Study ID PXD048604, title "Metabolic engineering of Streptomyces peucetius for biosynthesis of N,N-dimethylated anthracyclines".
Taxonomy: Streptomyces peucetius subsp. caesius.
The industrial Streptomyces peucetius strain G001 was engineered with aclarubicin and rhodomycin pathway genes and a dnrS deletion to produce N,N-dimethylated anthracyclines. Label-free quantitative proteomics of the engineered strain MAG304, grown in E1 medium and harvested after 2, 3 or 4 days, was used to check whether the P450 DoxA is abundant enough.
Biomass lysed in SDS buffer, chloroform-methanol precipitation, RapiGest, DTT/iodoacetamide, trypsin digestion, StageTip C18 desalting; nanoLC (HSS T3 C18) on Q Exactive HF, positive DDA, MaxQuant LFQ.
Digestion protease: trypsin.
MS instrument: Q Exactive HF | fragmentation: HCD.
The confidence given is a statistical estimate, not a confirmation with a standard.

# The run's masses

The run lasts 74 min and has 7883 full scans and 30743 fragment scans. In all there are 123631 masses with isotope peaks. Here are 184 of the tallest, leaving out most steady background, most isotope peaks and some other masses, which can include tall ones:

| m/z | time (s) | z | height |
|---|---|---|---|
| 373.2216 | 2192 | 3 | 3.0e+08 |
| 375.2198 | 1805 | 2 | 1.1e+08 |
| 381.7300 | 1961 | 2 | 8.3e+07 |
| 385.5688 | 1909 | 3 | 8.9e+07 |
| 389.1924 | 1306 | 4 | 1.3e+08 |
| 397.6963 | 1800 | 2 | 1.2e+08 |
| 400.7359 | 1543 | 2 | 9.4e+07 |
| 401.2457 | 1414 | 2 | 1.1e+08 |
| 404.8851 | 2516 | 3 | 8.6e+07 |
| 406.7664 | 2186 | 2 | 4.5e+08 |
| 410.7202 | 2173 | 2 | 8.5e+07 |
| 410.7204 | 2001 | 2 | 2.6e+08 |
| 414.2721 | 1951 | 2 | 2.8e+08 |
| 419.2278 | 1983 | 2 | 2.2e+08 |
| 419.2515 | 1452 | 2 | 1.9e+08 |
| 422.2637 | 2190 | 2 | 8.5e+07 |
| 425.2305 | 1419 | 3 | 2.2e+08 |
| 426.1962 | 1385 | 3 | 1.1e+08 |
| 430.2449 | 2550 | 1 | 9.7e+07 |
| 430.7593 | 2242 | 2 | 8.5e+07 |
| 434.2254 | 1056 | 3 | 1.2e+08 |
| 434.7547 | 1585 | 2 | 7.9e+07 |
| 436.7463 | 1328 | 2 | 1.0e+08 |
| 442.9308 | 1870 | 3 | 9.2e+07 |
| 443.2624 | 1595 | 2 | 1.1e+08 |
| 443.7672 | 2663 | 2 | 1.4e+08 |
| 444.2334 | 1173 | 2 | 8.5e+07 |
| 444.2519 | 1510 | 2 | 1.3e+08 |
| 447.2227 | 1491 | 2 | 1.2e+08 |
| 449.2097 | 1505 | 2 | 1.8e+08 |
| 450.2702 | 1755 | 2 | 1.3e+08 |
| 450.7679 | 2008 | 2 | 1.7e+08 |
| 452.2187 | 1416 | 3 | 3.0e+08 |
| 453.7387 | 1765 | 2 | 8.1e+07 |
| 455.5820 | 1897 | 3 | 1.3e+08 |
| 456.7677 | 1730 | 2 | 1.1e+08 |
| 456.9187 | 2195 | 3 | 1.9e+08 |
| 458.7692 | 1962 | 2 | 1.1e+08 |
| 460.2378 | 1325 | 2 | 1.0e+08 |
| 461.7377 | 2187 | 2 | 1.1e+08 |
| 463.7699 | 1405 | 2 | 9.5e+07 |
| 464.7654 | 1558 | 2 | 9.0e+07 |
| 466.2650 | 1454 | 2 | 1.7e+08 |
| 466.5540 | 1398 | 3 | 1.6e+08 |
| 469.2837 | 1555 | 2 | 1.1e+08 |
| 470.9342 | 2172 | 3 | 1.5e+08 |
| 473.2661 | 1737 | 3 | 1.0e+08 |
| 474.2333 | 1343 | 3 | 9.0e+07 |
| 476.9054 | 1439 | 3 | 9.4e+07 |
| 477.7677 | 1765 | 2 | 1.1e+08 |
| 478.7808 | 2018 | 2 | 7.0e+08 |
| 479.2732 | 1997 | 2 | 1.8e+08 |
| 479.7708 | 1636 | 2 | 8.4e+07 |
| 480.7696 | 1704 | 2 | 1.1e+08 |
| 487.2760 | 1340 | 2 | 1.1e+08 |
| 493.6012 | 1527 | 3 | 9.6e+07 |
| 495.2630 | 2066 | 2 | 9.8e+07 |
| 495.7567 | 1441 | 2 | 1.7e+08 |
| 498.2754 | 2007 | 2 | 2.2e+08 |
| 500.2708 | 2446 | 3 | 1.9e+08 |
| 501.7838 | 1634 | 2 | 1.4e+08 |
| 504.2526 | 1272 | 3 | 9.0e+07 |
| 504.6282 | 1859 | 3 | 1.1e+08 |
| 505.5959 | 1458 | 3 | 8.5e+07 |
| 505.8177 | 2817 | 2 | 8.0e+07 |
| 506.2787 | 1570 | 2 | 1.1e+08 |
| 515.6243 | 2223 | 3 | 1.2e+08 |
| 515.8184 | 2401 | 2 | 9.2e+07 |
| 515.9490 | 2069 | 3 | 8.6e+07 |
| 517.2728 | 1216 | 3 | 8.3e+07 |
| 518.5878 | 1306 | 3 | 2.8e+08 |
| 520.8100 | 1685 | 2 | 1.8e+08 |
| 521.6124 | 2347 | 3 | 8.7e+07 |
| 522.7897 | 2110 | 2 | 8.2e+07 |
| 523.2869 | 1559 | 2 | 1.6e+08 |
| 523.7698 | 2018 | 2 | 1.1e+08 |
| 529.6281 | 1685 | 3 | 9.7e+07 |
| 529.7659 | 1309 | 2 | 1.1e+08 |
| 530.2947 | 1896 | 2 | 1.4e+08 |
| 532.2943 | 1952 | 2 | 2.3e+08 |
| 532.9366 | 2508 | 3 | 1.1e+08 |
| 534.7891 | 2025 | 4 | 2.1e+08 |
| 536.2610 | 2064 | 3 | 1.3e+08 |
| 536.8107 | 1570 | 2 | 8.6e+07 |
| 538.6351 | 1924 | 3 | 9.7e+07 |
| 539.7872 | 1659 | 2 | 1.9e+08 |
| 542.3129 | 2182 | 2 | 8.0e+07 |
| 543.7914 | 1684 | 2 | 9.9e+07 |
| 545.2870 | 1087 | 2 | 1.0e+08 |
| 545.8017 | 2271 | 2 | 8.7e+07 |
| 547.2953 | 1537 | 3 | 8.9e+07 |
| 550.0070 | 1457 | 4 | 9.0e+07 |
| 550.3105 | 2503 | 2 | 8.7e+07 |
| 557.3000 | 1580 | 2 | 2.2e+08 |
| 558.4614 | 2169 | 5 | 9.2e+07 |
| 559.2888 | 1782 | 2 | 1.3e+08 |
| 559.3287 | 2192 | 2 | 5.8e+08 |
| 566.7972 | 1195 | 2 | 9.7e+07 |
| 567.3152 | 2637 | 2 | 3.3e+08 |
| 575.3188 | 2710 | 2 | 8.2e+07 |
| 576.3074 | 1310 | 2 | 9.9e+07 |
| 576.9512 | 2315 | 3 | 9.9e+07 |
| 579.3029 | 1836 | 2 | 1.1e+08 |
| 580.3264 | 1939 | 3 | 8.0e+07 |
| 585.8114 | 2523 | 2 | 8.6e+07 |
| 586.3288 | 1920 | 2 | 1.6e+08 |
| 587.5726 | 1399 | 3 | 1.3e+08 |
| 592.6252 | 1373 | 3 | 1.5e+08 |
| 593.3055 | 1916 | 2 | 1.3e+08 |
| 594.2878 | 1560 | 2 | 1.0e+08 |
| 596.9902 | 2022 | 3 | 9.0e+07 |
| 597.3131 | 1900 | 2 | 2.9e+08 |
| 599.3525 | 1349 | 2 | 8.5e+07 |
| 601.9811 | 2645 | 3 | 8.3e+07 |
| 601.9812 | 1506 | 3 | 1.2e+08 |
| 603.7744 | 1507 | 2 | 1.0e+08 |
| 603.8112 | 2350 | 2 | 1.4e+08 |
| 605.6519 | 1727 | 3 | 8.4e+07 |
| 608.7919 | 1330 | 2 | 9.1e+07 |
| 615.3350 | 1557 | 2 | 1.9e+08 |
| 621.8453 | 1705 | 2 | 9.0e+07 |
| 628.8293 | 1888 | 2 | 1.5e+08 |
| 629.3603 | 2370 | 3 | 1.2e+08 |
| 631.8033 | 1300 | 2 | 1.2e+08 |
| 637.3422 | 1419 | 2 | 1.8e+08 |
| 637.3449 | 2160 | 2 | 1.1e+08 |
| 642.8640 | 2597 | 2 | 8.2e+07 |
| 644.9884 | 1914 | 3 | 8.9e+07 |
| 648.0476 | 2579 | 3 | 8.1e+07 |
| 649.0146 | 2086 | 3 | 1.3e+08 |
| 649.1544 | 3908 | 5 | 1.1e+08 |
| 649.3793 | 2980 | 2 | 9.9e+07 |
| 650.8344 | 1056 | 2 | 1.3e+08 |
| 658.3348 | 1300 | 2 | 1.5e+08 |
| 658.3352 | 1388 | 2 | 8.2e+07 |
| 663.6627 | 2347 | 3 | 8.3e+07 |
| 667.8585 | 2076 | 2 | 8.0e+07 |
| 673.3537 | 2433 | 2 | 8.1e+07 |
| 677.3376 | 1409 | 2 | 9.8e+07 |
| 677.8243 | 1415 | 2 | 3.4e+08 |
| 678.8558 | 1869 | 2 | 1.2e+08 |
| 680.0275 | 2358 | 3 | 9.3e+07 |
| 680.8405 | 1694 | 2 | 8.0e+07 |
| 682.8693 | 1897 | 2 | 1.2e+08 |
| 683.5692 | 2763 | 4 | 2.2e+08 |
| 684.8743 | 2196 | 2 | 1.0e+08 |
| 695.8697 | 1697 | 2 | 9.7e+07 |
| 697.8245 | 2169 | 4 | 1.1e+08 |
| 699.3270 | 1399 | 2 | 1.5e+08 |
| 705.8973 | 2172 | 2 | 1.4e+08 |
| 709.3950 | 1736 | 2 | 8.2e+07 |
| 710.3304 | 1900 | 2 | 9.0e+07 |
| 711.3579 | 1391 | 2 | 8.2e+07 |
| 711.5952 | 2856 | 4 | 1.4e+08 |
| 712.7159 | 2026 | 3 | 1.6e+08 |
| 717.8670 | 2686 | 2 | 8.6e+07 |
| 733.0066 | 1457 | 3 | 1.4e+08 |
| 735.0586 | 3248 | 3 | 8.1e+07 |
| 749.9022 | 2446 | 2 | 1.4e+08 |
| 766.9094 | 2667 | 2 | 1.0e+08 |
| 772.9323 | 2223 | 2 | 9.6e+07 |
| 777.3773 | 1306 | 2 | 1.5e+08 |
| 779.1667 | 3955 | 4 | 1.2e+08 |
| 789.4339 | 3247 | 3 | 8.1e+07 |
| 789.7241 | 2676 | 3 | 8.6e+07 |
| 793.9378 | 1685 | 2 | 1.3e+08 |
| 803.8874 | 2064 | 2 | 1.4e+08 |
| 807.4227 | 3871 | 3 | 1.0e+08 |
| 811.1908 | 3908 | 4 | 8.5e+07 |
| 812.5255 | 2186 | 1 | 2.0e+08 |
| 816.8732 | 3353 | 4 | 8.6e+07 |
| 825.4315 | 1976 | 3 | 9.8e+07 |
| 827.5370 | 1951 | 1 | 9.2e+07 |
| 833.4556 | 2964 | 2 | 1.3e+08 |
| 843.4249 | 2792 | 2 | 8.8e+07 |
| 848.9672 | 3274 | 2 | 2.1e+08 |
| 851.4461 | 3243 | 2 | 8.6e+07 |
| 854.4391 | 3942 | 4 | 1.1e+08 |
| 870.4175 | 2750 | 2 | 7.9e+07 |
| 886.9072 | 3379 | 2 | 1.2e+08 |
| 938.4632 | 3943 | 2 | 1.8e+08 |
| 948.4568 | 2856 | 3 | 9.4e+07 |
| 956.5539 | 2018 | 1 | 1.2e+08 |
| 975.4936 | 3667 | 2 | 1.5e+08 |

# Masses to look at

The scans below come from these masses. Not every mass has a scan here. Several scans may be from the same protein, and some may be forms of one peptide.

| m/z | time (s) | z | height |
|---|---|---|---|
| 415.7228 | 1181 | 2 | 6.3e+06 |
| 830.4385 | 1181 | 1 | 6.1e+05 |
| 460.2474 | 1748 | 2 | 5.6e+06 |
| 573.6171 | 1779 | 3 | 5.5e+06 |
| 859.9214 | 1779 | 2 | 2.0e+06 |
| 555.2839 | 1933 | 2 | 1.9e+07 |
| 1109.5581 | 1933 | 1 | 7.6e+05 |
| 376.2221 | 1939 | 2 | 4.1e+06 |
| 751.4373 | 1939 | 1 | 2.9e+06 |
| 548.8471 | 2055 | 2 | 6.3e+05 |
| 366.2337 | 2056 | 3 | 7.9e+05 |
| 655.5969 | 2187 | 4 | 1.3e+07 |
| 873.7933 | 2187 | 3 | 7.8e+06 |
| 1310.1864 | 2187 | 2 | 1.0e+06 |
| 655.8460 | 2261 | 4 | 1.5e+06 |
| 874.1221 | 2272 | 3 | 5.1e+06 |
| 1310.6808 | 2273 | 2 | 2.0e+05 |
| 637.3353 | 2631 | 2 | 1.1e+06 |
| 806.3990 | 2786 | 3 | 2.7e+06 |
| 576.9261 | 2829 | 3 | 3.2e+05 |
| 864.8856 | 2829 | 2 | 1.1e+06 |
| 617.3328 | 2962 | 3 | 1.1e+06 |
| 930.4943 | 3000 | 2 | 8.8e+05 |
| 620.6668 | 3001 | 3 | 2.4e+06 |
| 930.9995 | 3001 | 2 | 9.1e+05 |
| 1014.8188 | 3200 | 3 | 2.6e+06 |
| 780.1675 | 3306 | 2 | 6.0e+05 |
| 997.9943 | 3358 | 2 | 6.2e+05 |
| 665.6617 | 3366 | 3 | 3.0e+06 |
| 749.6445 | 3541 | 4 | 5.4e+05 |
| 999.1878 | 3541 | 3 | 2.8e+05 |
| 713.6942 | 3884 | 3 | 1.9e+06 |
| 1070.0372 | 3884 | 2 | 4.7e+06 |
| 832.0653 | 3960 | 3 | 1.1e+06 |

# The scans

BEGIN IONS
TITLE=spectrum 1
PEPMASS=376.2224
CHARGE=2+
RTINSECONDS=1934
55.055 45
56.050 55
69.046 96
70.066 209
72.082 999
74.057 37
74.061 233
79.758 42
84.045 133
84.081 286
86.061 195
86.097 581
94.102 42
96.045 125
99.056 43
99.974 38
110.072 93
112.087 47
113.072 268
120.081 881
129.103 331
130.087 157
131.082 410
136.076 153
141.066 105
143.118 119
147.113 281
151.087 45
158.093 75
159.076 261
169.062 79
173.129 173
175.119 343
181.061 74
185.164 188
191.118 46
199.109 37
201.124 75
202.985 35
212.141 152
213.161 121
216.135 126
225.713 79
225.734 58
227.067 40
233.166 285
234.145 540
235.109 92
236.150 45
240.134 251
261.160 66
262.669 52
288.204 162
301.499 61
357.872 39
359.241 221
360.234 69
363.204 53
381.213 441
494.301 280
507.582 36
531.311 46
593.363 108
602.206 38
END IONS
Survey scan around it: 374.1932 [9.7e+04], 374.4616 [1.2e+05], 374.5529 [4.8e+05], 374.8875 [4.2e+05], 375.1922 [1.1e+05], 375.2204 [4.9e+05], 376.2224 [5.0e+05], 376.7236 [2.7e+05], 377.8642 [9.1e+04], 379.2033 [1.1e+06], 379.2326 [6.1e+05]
Putative peptide: GTVLFSK
Posterior probability: 99%
Annotated peaks: imm V = 72.082, imm T = 74.061, imm K-NH3 = 84.081, imm L/I = 86.097, imm F = 120.081, y1-H2O = 129.103, y1-NH3 = 130.087, a2 = 131.082, b2-H2O = 141.066, y1 = 147.113, b2 = 159.076, internal TV-CO = 173.129, internal VL-CO = 185.164, internal TV = 201.124, internal VL = 213.161, y2-H2O = 216.135, internal LF-CO = 233.166, y2 = 234.145, internal FS = 235.109, b3-H2O = 240.134, internal LF = 261.160, y3-H2O = 363.204, y3 = 381.213, y4 = 494.301, y5 = 593.363

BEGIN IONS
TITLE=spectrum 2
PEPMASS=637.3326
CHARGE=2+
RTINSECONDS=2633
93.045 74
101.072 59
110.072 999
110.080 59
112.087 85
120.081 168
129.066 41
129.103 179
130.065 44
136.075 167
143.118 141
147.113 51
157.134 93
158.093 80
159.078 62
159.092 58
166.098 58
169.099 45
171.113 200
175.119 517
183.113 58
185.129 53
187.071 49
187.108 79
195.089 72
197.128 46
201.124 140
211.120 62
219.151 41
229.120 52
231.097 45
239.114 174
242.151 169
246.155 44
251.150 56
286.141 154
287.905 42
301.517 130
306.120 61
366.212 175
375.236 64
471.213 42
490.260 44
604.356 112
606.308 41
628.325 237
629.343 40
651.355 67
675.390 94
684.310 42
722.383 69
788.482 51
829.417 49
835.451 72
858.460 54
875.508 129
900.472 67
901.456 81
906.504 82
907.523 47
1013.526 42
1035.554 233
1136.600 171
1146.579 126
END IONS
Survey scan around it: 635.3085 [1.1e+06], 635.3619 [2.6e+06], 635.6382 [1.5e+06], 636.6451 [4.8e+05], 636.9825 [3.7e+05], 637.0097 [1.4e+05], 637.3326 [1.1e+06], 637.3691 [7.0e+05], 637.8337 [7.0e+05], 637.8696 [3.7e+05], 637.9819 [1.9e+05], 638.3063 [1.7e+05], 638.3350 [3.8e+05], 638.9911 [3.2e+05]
Putative peptide: HTEALALFTDR
Posterior probability: 99%
Annotated peaks: imm H = 110.072, imm R-NH3 = 112.087, imm F = 120.081, internal AL-CO = 157.134, y1-NH3 = 158.093, y1 = 175.119, internal AL = 185.129, a2 = 211.120, internal TE = 231.097, b2 = 239.114, prec-H2O++ = 628.325, y5 = 651.355, y6 = 722.383, y8 = 906.504, y9 = 1035.554, y10 = 1136.600

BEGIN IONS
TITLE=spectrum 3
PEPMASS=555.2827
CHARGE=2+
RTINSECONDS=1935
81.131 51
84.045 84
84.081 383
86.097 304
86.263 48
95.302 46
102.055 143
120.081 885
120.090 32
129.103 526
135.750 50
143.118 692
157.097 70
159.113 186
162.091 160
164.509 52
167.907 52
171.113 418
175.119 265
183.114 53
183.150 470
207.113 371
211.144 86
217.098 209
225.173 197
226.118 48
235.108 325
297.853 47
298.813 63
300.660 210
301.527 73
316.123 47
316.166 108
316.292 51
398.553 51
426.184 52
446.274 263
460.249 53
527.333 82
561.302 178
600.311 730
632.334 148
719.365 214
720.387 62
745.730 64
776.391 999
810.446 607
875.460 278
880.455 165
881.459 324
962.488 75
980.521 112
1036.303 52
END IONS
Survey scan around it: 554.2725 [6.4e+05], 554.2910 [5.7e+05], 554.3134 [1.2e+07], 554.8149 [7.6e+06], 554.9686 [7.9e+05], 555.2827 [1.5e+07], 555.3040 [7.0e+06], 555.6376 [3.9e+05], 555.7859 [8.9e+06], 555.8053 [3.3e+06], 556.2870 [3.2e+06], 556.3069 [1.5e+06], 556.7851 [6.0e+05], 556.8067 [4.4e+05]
Putative peptide: FSVGSADAVTR
Posterior probability: 99%
Annotated peaks: imm F = 120.081, y1 = 175.119, a2 = 207.113, b2-H2O = 217.098, b2 = 235.108, b3-H2O = 316.166, y4 = 446.274, y5 = 561.302, y6 = 632.334, y7 = 719.365, y8 = 776.391, y9 = 875.460, y10 = 962.488

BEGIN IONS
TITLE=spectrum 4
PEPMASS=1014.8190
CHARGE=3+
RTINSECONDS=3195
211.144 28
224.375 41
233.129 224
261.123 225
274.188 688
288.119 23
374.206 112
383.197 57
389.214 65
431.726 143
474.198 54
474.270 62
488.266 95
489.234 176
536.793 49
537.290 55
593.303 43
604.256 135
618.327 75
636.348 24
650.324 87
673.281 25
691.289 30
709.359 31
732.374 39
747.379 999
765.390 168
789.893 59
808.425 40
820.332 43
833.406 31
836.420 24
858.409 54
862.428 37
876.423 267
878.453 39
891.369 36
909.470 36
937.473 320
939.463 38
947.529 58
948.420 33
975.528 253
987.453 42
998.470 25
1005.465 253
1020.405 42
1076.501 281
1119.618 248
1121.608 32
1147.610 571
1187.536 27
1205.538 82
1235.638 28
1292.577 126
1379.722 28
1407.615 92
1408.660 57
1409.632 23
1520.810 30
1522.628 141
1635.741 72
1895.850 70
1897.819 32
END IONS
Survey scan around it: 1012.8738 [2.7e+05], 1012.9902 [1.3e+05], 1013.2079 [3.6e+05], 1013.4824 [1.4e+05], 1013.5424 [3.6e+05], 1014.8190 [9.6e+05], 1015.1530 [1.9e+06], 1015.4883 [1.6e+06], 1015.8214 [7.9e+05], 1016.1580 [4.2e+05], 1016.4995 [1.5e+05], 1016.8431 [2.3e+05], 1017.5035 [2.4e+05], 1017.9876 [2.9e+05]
Putative peptide: TAPPARDVEPLPYLDDSEAEEPGGFDVR
Posterior probability: 99%
Annotated peaks: internal PL = 211.144, internal PY-CO = 233.129, internal PY = 261.123, y2 = 274.188, internal SEA = 288.119, internal LPY = 374.206, y3 = 389.214, internal PGGFD = 474.198, internal PYLD = 489.234, y5 = 593.303, internal PPARDV = 636.348, y6 = 650.324, internal PYLDDS = 691.289, b7 = 709.359, y7 = 747.379, b8 = 808.425, y8-H2O = 858.409, y8 = 876.423, y16-NH3++ = 891.369, b9 = 937.473, y17++ = 948.420, y9-H2O = 987.453, y9 = 1005.465, y10 = 1076.501, a11 = 1119.618, b11 = 1147.610, y11-H2O = 1187.536, y11 = 1205.538, y12 = 1292.577, y13 = 1407.615, b14 = 1520.810, y14 = 1522.628

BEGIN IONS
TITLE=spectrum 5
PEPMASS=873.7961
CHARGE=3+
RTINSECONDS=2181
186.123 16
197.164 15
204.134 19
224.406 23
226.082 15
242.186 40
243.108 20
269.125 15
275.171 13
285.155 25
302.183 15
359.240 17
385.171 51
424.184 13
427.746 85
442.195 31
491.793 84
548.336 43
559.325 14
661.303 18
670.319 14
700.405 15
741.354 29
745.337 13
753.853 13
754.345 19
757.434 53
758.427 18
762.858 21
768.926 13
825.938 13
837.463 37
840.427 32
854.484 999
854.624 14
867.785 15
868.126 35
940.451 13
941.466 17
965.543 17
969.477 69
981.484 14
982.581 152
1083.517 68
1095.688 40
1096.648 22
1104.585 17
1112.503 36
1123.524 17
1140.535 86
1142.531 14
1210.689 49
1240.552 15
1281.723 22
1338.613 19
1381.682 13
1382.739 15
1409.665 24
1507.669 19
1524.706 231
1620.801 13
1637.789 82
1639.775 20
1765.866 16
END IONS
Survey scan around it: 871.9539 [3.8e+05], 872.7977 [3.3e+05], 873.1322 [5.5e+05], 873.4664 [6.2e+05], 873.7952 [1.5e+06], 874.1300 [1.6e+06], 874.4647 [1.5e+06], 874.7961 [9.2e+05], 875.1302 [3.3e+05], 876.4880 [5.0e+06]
Putative peptide: GLNQGDRVENGPTADIKPGNNLALR
Posterior probability: 99%
Annotated peaks: internal IK = 242.186, internal NQ = 243.108, internal NGP = 269.125, b3 = 285.155, y3 = 359.240, internal PTAD = 385.171, y8++ = 427.746, y9++ = 491.793, y10++ = 548.336, b13-NH3++ = 661.303, y6 = 700.405, b7 = 741.354, b15-H2O++ = 753.853, b15-NH3++ = 754.345, y7 = 757.434, b15++ = 762.858, y15++ = 768.926, y16++ = 825.938, y8-NH3 = 837.463, b8 = 840.427, y8 = 854.484, prec-H2O+++ = 867.785, prec-NH3+++ = 868.126, y9-NH3 = 965.543, b9 = 969.477, y9 = 982.581, b10 = 1083.517, b11-NH3 = 1123.524, b11 = 1140.535, y11 = 1210.689, y12 = 1281.723, a14 = 1381.682, b14 = 1409.665, b15-NH3 = 1507.669, b15 = 1524.706, b16 = 1637.789, b17 = 1765.866

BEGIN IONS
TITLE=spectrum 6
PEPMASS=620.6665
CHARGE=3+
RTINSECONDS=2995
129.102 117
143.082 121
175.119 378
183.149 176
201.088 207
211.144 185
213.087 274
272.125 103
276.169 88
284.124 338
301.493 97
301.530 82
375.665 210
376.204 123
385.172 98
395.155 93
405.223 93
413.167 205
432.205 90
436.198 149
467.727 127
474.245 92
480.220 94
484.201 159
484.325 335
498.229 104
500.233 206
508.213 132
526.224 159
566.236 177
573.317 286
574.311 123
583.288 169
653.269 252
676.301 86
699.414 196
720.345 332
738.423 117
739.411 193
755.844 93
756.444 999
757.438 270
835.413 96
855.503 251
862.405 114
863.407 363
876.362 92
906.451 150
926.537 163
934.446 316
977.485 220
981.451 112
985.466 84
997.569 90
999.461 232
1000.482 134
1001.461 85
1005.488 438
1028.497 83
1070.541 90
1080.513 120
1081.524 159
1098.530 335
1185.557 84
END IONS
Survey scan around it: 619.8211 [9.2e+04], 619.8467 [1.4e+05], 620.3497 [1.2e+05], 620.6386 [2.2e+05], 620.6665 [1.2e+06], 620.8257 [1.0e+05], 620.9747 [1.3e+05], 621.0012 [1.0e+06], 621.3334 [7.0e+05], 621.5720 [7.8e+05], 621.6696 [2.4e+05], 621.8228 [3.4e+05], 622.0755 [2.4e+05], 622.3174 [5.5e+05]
Putative peptide: MRYDSPLAAVGNTPLVR
Posterior probability: 99%
Annotated peaks: internal AA = 143.082, y1 = 175.119, internal PL-CO = 183.149, internal PL = 211.144, b6++ = 375.665, b7++ = 432.205, b8++ = 467.727, y4 = 484.325, b4 = 566.236, b5 = 653.269, y6 = 699.414, y7-H2O = 738.423, y7-NH3 = 739.411, y7 = 756.444, a7 = 835.413, y8 = 855.503, b7 = 863.407, a8 = 906.451, y9 = 926.537, b8 = 934.446, a9 = 977.485, y10 = 997.569, b9 = 1005.488

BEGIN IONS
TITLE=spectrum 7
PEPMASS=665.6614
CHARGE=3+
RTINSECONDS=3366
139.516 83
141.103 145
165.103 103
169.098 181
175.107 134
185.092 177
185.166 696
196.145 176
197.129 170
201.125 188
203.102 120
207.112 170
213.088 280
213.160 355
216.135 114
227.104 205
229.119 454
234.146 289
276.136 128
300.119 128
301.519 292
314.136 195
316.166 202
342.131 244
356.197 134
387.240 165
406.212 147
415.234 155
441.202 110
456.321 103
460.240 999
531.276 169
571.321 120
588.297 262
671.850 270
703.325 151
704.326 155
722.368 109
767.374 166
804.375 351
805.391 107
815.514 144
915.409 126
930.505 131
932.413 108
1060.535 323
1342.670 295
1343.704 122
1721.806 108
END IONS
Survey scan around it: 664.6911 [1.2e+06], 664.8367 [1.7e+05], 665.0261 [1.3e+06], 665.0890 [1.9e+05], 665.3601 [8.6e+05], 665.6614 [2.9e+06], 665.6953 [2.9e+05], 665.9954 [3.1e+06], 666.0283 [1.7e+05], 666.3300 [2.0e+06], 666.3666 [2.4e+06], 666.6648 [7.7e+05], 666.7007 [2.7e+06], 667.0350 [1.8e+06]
Putative peptide: TTDAPAFVIFQTDGAPESK
Posterior probability: 90%
Annotated peaks: a2 = 175.107, b2-H2O = 185.092, b2 = 203.102, y2-H2O = 216.135, y2 = 234.146, b3-H2O = 300.119, internal PES = 314.136, internal PAF = 316.166, internal PAFV = 415.234, y4 = 460.240, y5 = 531.276, y6 = 588.297, y7 = 703.325, b7 = 704.326, y8 = 804.375, y9-NH3 = 915.409

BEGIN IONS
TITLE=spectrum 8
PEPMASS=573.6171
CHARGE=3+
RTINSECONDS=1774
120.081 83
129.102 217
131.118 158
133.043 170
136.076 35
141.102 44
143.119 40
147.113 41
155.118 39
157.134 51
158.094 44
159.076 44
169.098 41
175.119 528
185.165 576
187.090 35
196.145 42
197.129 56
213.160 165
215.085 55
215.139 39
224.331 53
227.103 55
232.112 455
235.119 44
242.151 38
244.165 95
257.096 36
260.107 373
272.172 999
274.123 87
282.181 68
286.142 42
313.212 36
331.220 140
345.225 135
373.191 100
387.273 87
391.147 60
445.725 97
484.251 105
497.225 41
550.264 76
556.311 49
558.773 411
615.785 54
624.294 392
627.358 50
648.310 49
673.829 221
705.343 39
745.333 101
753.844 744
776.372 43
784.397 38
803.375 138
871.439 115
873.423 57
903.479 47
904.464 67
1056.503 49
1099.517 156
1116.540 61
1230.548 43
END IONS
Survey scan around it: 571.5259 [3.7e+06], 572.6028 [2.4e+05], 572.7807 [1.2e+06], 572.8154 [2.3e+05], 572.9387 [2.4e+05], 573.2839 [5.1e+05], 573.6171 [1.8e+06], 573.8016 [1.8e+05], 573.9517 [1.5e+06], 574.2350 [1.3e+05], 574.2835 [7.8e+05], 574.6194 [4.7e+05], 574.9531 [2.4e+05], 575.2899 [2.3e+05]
Putative peptide: IVC(cam)VMPENTSQERR
Posterior probability: 99%
Annotated peaks: imm C(cam) = 133.043, y1-NH3 = 158.094, y1 = 175.119, a2 = 185.165, b2 = 213.160, internal PE = 227.103, internal VC(cam)-CO = 232.112, internal VC(cam) = 260.107, y2-H2O = 313.212, y2 = 331.220, b3 = 373.191, internal C(cam)VM = 391.147, y7++ = 445.725, y9-NH3++ = 550.264, y9++ = 558.773, y10-NH3++ = 615.785, y10++ = 624.294, y11++ = 673.829, y12-NH3++ = 745.333, y12++ = 753.844, y13++ = 803.375, y7-NH3 = 873.423, y9-NH3 = 1099.517, y9 = 1116.540, y10-NH3 = 1230.548

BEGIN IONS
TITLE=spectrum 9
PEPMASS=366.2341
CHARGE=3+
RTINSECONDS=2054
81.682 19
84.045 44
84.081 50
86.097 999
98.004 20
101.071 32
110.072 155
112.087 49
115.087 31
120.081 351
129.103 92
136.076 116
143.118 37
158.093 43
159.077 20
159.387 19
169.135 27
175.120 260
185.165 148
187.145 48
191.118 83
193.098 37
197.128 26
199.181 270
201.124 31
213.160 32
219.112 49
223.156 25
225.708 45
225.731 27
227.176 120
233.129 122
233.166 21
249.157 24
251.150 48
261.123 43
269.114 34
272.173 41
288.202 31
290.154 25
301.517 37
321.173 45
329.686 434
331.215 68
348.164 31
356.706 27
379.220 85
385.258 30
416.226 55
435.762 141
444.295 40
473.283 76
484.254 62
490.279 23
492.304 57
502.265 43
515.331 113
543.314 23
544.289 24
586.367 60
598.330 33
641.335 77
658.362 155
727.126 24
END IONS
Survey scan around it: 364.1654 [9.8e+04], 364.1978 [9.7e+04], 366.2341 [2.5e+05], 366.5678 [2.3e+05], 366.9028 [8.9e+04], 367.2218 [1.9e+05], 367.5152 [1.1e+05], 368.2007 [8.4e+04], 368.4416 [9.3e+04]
Putative peptide: IILVPTERR
Posterior probability: 99%
Annotated peaks: imm E-H2O = 84.045, imm L/I = 86.097, imm R-NH3 = 112.087, y1-NH3 = 158.093, internal VP-CO = 169.135, y1 = 175.120, internal LV-CO = 185.165, internal VP = 197.128, a2 = 199.181, internal LV = 213.160, b2 = 227.176, y5-NH3++ = 321.173, y5++ = 329.686, y6++ = 379.220, y7++ = 435.762, internal PTER = 484.254, y8++ = 492.304, y4-NH3 = 544.289, y5-NH3 = 641.335, y5 = 658.362

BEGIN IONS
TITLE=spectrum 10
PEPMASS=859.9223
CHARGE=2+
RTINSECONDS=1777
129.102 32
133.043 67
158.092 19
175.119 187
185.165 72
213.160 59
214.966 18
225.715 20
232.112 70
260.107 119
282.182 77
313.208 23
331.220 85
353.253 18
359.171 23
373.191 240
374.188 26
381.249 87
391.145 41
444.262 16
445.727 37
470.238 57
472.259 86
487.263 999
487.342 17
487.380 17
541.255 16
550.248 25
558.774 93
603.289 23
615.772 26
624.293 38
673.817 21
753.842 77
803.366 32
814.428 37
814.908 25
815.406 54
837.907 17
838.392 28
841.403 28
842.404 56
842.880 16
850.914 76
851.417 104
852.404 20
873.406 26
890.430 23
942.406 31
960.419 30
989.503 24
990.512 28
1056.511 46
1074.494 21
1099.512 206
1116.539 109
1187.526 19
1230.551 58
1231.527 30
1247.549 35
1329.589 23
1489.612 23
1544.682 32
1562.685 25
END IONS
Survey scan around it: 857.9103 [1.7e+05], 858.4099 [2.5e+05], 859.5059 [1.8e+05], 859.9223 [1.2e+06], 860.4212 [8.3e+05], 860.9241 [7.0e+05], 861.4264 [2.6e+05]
The same neutral mass as scan 8, at another charge and at about the same time. The peaks in common include that scan's b3, y1, y2, y7++, y9, y9++, y10++ and y12++.
Putative peptide: IVC(cam)VMPENTSQERR
Posterior probability: 99%
Annotated peaks: imm C(cam) = 133.043, y1-NH3 = 158.092, y1 = 175.119, a2 = 185.165, b2 = 213.160, internal VC(cam)-CO = 232.112, internal VC(cam) = 260.107, y2-H2O = 313.208, y2 = 331.220, b3 = 373.191, internal C(cam)VM = 391.145, a4 = 444.262, y7++ = 445.727, b4 = 472.259, y9++ = 558.774, y10++ = 624.293, y12++ = 753.842, prec-H2O++ = 850.914, prec-H2O++ 13C = 851.417, y9-NH3 = 1099.512, y9 = 1116.539, y10-NH3 = 1230.551

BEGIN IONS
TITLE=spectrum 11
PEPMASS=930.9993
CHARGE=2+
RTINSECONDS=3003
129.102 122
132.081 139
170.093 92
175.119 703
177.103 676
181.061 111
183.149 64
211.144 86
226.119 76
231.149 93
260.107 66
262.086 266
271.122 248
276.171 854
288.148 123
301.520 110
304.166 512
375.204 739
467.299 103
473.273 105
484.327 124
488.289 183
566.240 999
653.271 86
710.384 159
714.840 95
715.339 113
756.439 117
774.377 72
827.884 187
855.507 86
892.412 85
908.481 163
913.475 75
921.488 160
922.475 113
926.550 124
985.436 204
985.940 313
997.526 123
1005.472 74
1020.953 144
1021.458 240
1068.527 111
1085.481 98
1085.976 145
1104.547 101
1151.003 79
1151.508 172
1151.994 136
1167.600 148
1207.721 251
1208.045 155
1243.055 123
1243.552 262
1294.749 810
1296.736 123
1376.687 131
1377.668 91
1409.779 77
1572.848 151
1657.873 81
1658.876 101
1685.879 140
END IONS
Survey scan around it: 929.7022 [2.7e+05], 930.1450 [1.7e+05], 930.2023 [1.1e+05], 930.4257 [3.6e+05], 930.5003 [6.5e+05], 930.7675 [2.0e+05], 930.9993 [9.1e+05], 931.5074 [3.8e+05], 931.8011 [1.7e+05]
Putative peptide: MRYDSPLAAVGNTPLVR at M+1
Posterior probability: 99%
Annotated peaks: y1 = 175.119, b2-NH3 = 271.122, b2 = 288.148, y4-NH3 = 467.299, y4 = 484.327, b4 = 566.240, b5 = 653.271, y7 = 756.439, y8 = 855.507, prec-H2O++ = 921.488, y9 = 926.550, b9 = 1005.472, b10 = 1104.547, y12 = 1207.721, y13 = 1294.749, b13 = 1376.687, y14 = 1409.779, y15 = 1572.848, a16 = 1657.873, a16 13C = 1658.876, b16 = 1685.879

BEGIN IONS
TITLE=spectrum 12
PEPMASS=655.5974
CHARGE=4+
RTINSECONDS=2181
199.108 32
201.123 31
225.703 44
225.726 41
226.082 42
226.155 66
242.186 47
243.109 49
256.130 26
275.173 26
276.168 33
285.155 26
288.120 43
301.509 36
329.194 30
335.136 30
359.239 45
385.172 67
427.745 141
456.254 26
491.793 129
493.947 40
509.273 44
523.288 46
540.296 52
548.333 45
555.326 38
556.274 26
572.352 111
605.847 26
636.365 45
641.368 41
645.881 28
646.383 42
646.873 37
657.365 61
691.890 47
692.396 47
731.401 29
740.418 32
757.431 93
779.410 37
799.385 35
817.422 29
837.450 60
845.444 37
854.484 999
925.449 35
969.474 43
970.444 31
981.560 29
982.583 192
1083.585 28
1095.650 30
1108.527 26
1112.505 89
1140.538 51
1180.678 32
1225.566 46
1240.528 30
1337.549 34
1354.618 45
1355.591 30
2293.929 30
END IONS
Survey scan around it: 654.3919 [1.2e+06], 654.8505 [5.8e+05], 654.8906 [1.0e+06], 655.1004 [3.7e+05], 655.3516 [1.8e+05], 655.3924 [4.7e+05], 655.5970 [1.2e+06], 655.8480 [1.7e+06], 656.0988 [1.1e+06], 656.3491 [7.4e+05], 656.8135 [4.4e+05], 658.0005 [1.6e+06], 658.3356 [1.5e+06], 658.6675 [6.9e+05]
The same neutral mass as scan 5, at another charge and at about the same time. The peaks in common include that scan's b11, y3, y7, y8, y8++, y9, y9++ and y10++.
Putative peptide: GLNQGDRVENGPTADIKPGNNLALR
Posterior probability: 90%
Annotated peaks: internal PT = 199.108, internal KP = 226.155, internal IK = 242.186, internal NQ = 243.109, internal GPT = 256.130, b3 = 285.155, internal TAD = 288.120, y3 = 359.239, internal PTAD = 385.172, y8++ = 427.745, y9++ = 491.793, y14+++ = 493.947, y10++ = 548.333, y11++ = 605.847, y12++ = 641.368, y13++ = 691.890, y13++ 13C = 692.396, y14++ = 740.418, y7 = 757.431, y8-NH3 = 837.450, y8 = 854.484, b9 = 969.474, y9 = 982.583, b11 = 1140.538

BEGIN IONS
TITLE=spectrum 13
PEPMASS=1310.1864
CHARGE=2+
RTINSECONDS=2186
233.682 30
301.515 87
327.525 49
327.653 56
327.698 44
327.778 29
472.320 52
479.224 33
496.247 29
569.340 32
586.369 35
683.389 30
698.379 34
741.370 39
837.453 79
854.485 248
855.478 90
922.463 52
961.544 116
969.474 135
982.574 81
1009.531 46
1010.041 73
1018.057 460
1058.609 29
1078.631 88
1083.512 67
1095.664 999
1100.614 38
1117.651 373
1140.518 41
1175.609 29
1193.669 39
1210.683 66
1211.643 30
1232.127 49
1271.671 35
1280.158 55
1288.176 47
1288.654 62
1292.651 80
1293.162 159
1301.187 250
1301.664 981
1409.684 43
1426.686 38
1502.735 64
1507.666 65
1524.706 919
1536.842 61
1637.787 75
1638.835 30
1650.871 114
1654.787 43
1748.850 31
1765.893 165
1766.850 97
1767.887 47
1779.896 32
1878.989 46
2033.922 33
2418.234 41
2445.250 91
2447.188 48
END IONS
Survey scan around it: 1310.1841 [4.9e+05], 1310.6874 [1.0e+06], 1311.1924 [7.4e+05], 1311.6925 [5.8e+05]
Same neutral mass as scan 12, in a different charge state and at about the same time. Shared peaks include that scan's b9, b11, y8 and y9.
Putative peptide: GLNQGDRVENGPTADIKPGNNLALR
Posterior probability: 99%
Annotated peaks: y4 = 472.320, y5-NH3 = 569.340, y5 = 586.369, y6-NH3 = 683.389, b7 = 741.370, y8-NH3 = 837.453, y8 = 854.485, b9 = 969.474, y9 = 982.574, y19-NH3++ = 1009.531, y19-NH3++ 13C = 1010.041, y19++ = 1018.057, y10-NH3 = 1078.631, b10 = 1083.512, y10 = 1095.664, b11 = 1140.518, y11-NH3 = 1193.669, y11 = 1210.683, prec-H2O++ = 1301.187, prec-NH3++ = 1301.664, b14 = 1409.684, b15-NH3 = 1507.666, b15 = 1524.706, y15 = 1536.842, b16 = 1637.787, y16 = 1650.871, b17-NH3 = 1748.850, b17 = 1765.893, y18 = 1878.989, b24 = 2445.250

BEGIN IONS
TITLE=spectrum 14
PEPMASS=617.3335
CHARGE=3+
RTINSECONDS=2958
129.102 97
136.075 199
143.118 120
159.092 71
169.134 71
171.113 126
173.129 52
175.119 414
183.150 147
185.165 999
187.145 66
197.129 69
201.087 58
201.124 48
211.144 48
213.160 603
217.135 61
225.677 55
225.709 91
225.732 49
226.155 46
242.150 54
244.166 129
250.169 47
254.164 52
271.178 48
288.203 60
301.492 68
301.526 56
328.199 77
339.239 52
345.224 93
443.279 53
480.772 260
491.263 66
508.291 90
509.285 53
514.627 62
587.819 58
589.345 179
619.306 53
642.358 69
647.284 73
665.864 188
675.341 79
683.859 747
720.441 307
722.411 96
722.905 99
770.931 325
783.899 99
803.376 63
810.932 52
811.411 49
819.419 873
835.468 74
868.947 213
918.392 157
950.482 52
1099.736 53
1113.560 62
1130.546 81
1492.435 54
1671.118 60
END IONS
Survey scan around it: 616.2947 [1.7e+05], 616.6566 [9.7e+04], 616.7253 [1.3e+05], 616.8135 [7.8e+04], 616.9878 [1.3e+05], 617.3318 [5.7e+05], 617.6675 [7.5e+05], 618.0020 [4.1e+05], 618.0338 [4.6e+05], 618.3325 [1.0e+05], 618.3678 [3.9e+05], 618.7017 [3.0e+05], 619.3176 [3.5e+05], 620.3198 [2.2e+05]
Putative peptide: IVAAEPRYDDLVYGLR
Posterior probability: 99%
Annotated peaks: imm Y = 136.075, internal VA-CO = 143.118, internal VA = 171.113, y1 = 175.119, a2 = 185.165, internal AE = 201.087, b2 = 213.160, internal VAA = 242.150, y2-NH3 = 271.178, y2 = 288.203, y3-NH3 = 328.199, y3 = 345.224, y4-NH3 = 491.263, y4 = 508.291, y11-NH3++ = 675.341, y11++ = 683.859, y6 = 720.441, y13++ = 783.899, y14++ = 819.419, y7 = 835.468, y15++ = 868.947, y9 = 1113.560, b10 = 1130.546

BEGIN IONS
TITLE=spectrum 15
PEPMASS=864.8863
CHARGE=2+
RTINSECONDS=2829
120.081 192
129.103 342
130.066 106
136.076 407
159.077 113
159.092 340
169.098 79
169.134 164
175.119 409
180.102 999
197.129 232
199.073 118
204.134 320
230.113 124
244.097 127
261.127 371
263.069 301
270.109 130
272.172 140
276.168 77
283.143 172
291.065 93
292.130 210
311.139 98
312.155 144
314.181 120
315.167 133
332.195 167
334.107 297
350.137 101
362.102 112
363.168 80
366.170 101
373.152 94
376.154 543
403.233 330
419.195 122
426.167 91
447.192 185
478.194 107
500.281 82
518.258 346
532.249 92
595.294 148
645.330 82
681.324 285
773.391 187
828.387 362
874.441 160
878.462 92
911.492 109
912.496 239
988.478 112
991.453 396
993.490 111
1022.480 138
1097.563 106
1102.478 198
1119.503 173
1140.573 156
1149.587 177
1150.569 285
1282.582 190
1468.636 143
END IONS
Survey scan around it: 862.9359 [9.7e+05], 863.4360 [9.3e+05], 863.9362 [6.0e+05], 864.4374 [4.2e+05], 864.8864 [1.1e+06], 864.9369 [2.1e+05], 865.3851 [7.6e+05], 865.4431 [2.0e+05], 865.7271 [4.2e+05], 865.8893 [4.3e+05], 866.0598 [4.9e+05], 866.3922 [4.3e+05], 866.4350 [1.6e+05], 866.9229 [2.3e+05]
Putative peptide: LM(ox)DAYQYFYDAQGK
Posterior probability: 99%
Annotated peaks: imm F = 120.081, y1-H2O = 129.103, imm Y = 136.076, b2-CH4SO = 197.129, y2 = 204.134, b2 = 261.127, b3-CH4SO = 312.155, y3-H2O = 314.181, y3-NH3 = 315.167, y3 = 332.195, internal M(ox)DA = 334.107, internal DAY = 350.137, internal AYQ = 363.168, b3 = 376.154, y4 = 403.233, a4 = 419.195, internal FYD = 426.167, b4 = 447.192, internal DAYQ = 478.194, y5 = 518.258, y6 = 681.324, y7 = 828.387, y8 = 991.453, y9-NH3 = 1102.478, y9 = 1119.503, y10 = 1282.582, y12 = 1468.636

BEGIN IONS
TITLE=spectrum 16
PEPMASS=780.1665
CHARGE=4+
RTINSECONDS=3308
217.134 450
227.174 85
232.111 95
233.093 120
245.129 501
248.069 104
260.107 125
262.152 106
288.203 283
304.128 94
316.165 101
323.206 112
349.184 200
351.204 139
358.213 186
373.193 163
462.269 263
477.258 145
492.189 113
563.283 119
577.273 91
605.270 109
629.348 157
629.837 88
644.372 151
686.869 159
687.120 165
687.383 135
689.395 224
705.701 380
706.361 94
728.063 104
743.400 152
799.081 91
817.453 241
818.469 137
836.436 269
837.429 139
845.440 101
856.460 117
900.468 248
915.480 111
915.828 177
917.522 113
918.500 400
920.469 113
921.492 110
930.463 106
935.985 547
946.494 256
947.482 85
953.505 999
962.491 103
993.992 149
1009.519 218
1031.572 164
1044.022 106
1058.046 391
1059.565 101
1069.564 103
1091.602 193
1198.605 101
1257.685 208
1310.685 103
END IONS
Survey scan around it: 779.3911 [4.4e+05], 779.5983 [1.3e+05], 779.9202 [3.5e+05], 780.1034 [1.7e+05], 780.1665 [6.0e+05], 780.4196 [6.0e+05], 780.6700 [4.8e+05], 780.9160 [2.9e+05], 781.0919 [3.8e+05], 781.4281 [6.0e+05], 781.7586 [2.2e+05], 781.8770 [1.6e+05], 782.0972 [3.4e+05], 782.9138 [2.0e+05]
Putative peptide: SIAMLREETGGKAVETPSEVLTQNILSSR at M+1
Posterior probability: 90%
Annotated peaks: y2-NH3 = 245.129, y2 = 262.152, y3 = 349.184, y4 = 462.269, y6 = 689.395, y7 = 817.453, b16++ = 837.429, y8 = 918.500, b18-H2O++ = 920.469, b8 = 930.463, b19++ = 993.992, y9 = 1031.572

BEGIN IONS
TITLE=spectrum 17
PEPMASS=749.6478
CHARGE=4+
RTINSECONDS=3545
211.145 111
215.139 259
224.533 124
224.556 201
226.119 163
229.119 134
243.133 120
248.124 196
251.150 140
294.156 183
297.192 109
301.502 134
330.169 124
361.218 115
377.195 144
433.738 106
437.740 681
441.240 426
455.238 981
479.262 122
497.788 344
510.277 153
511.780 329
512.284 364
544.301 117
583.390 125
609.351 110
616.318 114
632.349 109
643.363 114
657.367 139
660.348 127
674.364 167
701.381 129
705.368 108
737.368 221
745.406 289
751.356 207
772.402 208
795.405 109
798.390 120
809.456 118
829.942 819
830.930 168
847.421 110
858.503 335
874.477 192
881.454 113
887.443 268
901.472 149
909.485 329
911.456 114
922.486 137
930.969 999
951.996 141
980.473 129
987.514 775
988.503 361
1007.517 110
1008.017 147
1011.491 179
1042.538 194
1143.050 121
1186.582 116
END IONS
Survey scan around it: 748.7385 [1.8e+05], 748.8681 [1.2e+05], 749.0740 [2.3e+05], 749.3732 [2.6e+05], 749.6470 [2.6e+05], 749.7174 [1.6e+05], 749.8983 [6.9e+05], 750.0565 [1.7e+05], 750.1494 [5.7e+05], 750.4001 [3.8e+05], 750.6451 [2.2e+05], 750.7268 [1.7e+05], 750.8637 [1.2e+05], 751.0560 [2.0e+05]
Putative peptide: VGHHLVEHLISDGAEVVITDVREESVR
Posterior probability: 99%
Annotated peaks: internal IT = 215.139, internal VE = 229.119, internal HL = 251.150, b3 = 294.156, y3 = 361.218, y7++ = 437.740, b8++ = 455.238, internal HLVE = 479.262, b9++ = 511.780, b9++ 13C = 512.284, b5 = 544.301, b6 = 643.363, b12-H2O++ = 660.348, y12++ = 701.381, b7 = 772.402, y15++ = 829.942, b16++ = 847.421, y7 = 874.477, y16++ = 887.443, y24+++ = 901.472, b8 = 909.485, y17++ = 930.969, y18++ = 987.514

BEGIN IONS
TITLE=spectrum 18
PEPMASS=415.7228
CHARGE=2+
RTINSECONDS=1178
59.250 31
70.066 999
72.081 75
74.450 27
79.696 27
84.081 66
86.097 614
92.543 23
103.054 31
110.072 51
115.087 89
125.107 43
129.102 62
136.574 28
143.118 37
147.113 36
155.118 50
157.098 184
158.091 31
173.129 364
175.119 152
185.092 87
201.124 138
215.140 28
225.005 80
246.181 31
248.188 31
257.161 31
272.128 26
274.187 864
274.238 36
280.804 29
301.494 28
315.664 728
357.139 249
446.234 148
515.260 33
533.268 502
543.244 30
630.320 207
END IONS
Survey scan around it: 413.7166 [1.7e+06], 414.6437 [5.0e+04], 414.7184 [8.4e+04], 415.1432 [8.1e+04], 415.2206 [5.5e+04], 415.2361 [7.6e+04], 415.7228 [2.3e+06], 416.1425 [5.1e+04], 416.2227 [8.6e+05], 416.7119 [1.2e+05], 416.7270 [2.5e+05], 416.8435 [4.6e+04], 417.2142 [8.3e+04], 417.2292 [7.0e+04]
Putative peptide: LSPSGDVR
Posterior probability: 99%
Annotated peaks: imm P = 70.066, imm V = 72.081, imm L/I = 86.097, internal SP-CO = 157.098, y1-NH3 = 158.091, a2 = 173.129, y1 = 175.119, internal SP = 185.092, b2 = 201.124, y2-NH3 = 257.161, y2 = 274.187, y6++ = 315.664, internal PSGD = 357.139, y4 = 446.234, y5-H2O = 515.260, y5 = 533.268, y6 = 630.320

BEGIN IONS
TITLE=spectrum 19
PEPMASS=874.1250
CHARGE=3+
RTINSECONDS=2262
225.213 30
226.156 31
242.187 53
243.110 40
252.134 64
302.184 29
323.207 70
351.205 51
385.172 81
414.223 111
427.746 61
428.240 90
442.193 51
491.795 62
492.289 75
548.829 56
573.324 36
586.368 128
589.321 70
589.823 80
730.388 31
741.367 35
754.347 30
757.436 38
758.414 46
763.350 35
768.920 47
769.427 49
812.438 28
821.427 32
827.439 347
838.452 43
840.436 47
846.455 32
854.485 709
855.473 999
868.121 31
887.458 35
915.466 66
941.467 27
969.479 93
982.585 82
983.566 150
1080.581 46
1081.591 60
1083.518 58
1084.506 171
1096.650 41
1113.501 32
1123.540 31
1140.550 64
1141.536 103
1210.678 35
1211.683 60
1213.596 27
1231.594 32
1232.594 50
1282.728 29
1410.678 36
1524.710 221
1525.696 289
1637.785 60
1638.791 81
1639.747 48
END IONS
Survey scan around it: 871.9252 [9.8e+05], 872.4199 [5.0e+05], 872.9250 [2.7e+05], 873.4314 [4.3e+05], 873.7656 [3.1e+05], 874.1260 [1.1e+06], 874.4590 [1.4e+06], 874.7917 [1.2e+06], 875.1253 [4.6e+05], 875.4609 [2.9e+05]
Relative to scan 5, the neutral mass is about 0.99 Da heavier. The peaks in common include that scan's b7, b8, b9, b10, b11, b15 and b16. Moved by the same mass, divided by the ion's charge: scan 5's y7 to 758.414, y8 to 855.473, y8++ to 428.240, y9 to 983.566, y9++ to 492.289.
Putative peptide: GLNQGDRVENGPTADIKPGN(deam)NLALR
Posterior probability: 95%
Annotated peaks: internal KP = 226.156, internal IK = 242.187, internal NQ = 243.110, y6++ = 351.205, internal PTAD = 385.172, y8++ = 428.240, y9++ = 492.289, y10++ = 548.829, y5 = 586.368, b7 = 741.367, b15-NH3++ = 754.347, y7 = 758.414, y15++ = 769.427, a8 = 812.438, y8-NH3 = 838.452, b8 = 840.436, y8 = 855.473, prec-H2O+++ = 868.121, b9 = 969.479, y9 = 983.566, b10 = 1083.518, y10 = 1096.650, b11 = 1140.550, y11 = 1211.683, y12 = 1282.728, b15 = 1524.710, b16 = 1637.785, b16 13C = 1638.791

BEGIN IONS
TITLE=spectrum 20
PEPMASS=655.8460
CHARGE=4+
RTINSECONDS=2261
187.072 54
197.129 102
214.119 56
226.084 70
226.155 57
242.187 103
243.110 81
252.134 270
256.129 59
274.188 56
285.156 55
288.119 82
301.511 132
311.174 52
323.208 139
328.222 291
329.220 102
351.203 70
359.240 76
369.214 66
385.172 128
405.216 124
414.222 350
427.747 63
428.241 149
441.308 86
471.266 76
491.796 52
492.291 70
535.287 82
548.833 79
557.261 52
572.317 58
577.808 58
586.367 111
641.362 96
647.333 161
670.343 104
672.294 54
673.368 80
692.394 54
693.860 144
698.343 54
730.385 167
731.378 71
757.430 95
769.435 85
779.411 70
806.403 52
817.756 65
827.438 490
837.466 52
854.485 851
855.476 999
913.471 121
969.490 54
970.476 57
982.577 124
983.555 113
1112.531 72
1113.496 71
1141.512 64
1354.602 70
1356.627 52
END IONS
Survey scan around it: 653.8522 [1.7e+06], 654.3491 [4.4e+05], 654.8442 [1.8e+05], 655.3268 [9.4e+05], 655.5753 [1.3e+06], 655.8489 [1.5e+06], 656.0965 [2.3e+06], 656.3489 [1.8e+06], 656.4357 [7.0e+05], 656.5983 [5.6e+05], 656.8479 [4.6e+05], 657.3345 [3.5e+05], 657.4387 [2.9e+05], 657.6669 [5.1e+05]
Same neutral mass as scan 19, in a different charge state and at about the same time. The peaks in common include that scan's y5, y6++, y8, y8++, y9, y9++, y10++ and y15++.
Putative peptide: GLNQGDRVENGPTADIKPGN(deam)NLALR
Posterior probability: 55%
Alternative assignments: GLNQGDRVEN(deam)GPTADIKPGNNLALR - 10%; GLNQGDRVENGPTADIKPGNN(deam)LALR - 5%; GLNQGDRVENGPTADIKPGNNLALR at M+1 - 5%
Annotated peaks, taking the likeliest candidate: internal GPT = 256.129, b3 = 285.156, internal TAD = 288.119, y6++ = 351.203, y3 = 359.240, internal PTAD = 385.172, y8++ = 428.241, y9++ = 492.291, y10++ = 548.833, y5 = 586.367, y13++ = 692.394, y15++ = 769.435, y22+++ = 779.411, y8 = 855.476, b9 = 969.490, y9 = 983.555

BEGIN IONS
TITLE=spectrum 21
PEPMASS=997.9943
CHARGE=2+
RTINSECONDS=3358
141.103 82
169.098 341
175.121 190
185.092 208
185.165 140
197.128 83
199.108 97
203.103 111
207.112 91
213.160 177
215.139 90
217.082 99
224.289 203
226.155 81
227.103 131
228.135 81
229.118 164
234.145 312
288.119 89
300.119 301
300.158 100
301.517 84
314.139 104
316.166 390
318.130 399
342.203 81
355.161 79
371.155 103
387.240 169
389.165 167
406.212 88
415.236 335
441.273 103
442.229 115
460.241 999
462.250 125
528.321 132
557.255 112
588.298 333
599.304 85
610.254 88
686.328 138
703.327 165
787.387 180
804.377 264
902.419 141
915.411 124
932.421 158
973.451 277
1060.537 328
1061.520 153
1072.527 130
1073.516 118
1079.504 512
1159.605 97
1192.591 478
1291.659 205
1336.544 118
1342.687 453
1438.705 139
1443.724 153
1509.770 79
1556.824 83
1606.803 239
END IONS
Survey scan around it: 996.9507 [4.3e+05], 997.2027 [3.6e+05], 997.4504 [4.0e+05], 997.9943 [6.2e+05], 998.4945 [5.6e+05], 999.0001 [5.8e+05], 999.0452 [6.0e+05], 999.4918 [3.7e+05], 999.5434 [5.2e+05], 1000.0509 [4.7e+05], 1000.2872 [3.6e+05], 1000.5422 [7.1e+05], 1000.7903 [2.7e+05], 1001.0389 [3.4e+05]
Same neutral mass as scan 7, in a different charge state and at about the same time. Recurring here: that scan's b2, y2, y4, y6, y7 and y8.
Putative peptide: TTDAPAFVIFQTDGAPESK
Posterior probability: 99%
Annotated peaks: internal AP-CO = 141.103, internal AP = 169.098, b2-H2O = 185.092, internal VI-CO = 185.165, internal PE-CO = 199.108, b2 = 203.103, internal VI = 213.160, internal TD = 217.082, internal PE = 227.103, y2 = 234.145, internal TDA = 288.119, b3-H2O = 300.119, internal PAF = 316.166, b3 = 318.130, internal DAPA = 355.161, b4-H2O = 371.155, b4 = 389.165, internal PAFV = 415.236, y4-H2O = 442.229, y4 = 460.241, internal PAFVI = 528.321, b6 = 557.255, y6 = 588.298, y7 = 703.327, y8 = 804.377, y9-NH3 = 915.411, y9 = 932.421, y10 = 1079.504, y11 = 1192.591, y12 = 1291.659, y13 = 1438.705, y14 = 1509.770, y15 = 1606.803
Apparently also in the isolation window: SDTKFESHC(cam)GWPSFYDPKDTDAVELVADTSHGMVR (4+), giving y1 = 175.121, y4 = 462.250, y7 = 787.387, y8 = 902.419, y9 = 973.451, y10 = 1072.527

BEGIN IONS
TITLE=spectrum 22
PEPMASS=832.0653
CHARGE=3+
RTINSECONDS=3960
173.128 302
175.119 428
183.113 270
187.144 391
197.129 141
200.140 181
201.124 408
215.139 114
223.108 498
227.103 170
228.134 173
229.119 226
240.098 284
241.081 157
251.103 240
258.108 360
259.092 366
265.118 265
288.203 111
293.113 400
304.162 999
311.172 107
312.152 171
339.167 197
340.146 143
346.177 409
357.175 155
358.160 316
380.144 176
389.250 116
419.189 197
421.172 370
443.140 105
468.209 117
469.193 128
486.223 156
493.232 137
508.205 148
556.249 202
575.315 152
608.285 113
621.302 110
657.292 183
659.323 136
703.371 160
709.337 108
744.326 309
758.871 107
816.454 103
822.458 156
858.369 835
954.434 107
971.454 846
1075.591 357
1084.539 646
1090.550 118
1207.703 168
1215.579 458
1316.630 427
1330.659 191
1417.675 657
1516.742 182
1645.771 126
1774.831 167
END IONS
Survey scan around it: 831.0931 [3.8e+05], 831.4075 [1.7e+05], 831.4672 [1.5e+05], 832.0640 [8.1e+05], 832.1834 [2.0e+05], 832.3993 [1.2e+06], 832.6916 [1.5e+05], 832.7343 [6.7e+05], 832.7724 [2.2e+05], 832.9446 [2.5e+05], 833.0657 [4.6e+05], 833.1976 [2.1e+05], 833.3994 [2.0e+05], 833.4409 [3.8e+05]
Putative peptide: none found

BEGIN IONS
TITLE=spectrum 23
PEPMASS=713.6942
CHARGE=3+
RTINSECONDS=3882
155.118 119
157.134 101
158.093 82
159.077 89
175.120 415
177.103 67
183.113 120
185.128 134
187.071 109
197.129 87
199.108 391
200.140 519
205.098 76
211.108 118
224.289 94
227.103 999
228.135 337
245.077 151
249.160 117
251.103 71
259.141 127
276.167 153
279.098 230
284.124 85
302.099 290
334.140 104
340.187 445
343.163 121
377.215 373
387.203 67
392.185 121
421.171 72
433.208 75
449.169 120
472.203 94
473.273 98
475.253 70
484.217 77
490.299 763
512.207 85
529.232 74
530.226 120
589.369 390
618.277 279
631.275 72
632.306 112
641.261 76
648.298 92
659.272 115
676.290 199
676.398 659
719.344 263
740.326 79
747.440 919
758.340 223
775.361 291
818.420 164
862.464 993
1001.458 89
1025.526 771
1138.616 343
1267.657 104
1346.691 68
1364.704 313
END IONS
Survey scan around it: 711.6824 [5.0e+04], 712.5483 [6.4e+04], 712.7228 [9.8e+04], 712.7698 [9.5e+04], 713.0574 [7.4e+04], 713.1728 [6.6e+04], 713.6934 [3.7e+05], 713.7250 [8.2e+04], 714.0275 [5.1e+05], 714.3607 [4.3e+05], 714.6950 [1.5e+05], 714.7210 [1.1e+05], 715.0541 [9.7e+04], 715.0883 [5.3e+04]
Putative peptide: NLDEGFVPELYDASVLTTR
Posterior probability: 99%
Annotated peaks: y1-NH3 = 158.093, internal AS = 159.077, y1 = 175.120, internal GF-CO = 177.103, internal EG = 187.071, internal VP = 197.129, internal PE-CO = 199.108, a2 = 200.140, internal GF = 205.098, b2-NH3 = 211.108, internal PE = 227.103, b2 = 228.135, internal DE = 245.077, internal YD-CO = 251.103, y2-NH3 = 259.141, y2 = 276.167, internal YD = 279.098, internal DEG = 302.099, internal EGF = 334.140, internal PEL = 340.187, b3 = 343.163, y3 = 377.215, internal LYD = 392.185, internal EGFV = 433.208, internal DEGF = 449.169, b4 = 472.203, y4-NH3 = 473.273, y4 = 490.299, b5-NH3 = 512.207, b5 = 529.232, y5 = 589.369, internal PELYD = 618.277, a6 = 648.298, b6-NH3 = 659.272, b6 = 676.290, y6 = 676.398, y7 = 747.440, b7-NH3 = 758.340, b7 = 775.361, y8 = 862.464, b9 = 1001.458, y9 = 1025.526, y10 = 1138.616, y11 = 1267.657, y12-H2O = 1346.691, y12 = 1364.704

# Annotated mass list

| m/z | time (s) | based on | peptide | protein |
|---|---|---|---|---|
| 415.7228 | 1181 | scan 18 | LSPSGDVR | Cysteine synthase (A0ABY6I5S5) |
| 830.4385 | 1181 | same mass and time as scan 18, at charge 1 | LSPSGDVR | Cysteine synthase (A0ABY6I5S5) |
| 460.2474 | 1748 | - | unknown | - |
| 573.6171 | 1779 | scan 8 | IVC(cam)VMPENTSQERR | Cysteine synthase (A0ABY6I5S5) |
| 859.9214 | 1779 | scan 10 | IVC(cam)VMPENTSQERR | Cysteine synthase (A0ABY6I5S5) |
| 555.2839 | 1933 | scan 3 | FSVGSADAVTR | Cysteine synthase (A0ABY6I5S5) |
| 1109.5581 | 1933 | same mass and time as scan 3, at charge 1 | FSVGSADAVTR | Cysteine synthase (A0ABY6I5S5) |
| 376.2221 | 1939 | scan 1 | GTVLFSK | - |
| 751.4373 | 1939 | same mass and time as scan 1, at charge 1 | GTVLFSK | - |
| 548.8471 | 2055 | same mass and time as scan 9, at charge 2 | IILVPTERR | - |
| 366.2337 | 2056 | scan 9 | IILVPTERR | - |
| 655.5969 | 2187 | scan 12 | GLNQGDRVENGPTADIKPGNNLALR | - |
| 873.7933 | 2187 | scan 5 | GLNQGDRVENGPTADIKPGNNLALR | - |
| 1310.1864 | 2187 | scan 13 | GLNQGDRVENGPTADIKPGNNLALR | - |
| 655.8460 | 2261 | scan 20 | GLNQGDRVENGPTADIKPGN(deam)NLALR (uncertain) | - |
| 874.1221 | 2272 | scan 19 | GLNQGDRVENGPTADIKPGN(deam)NLALR | - |
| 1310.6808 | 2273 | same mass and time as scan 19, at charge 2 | GLNQGDRVENGPTADIKPGN(deam)NLALR | - |
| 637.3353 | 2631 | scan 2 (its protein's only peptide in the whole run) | HTEALALFTDR | TIGR03086 family metal-binding protein (A0ABY6I5J1) (rests on one peptide) |
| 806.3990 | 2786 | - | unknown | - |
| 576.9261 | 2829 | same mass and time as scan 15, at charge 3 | LM(ox)DAYQYFYDAQGK | - |
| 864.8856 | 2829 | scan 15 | LM(ox)DAYQYFYDAQGK | - |
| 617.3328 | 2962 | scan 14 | IVAAEPRYDDLVYGLR | Cysteine synthase (A0ABY6I5S5) |
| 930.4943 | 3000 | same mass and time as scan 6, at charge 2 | MRYDSPLAAVGNTPLVR | Cysteine synthase (A0ABY6I5S5) |
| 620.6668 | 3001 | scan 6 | MRYDSPLAAVGNTPLVR | Cysteine synthase (A0ABY6I5S5) |
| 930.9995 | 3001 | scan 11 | MRYDSPLAAVGNTPLVR at M+1 | Cysteine synthase (A0ABY6I5S5) |
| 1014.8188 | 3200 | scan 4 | TAPPARDVEPLPYLDDSEAEEPGGFDVR | - |
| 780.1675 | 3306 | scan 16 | SIAMLREETGGKAVETPSEVLTQNILSSR at M+1 | - |
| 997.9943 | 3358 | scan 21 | TTDAPAFVIFQTDGAPESK | - |
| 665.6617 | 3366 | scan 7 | TTDAPAFVIFQTDGAPESK | - |
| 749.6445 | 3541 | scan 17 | VGHHLVEHLISDGAEVVITDVREESVR | - |
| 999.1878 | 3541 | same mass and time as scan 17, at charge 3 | VGHHLVEHLISDGAEVVITDVREESVR | - |
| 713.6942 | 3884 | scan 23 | NLDEGFVPELYDASVLTTR | Cysteine synthase (A0ABY6I5S5) |
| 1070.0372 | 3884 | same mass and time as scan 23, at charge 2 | NLDEGFVPELYDASVLTTR | Cysteine synthase (A0ABY6I5S5) |
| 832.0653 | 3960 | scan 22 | unknown | - |

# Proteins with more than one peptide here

- Scans 3, 6, 8, 10, 11, 14, 18 and 23: 6 peptides of Cysteine synthase (OGH68_13190, A0ABY6I5S5). These scans cover residues 1-17, 21-28, 89-102 and 197-242 of its 316 residues.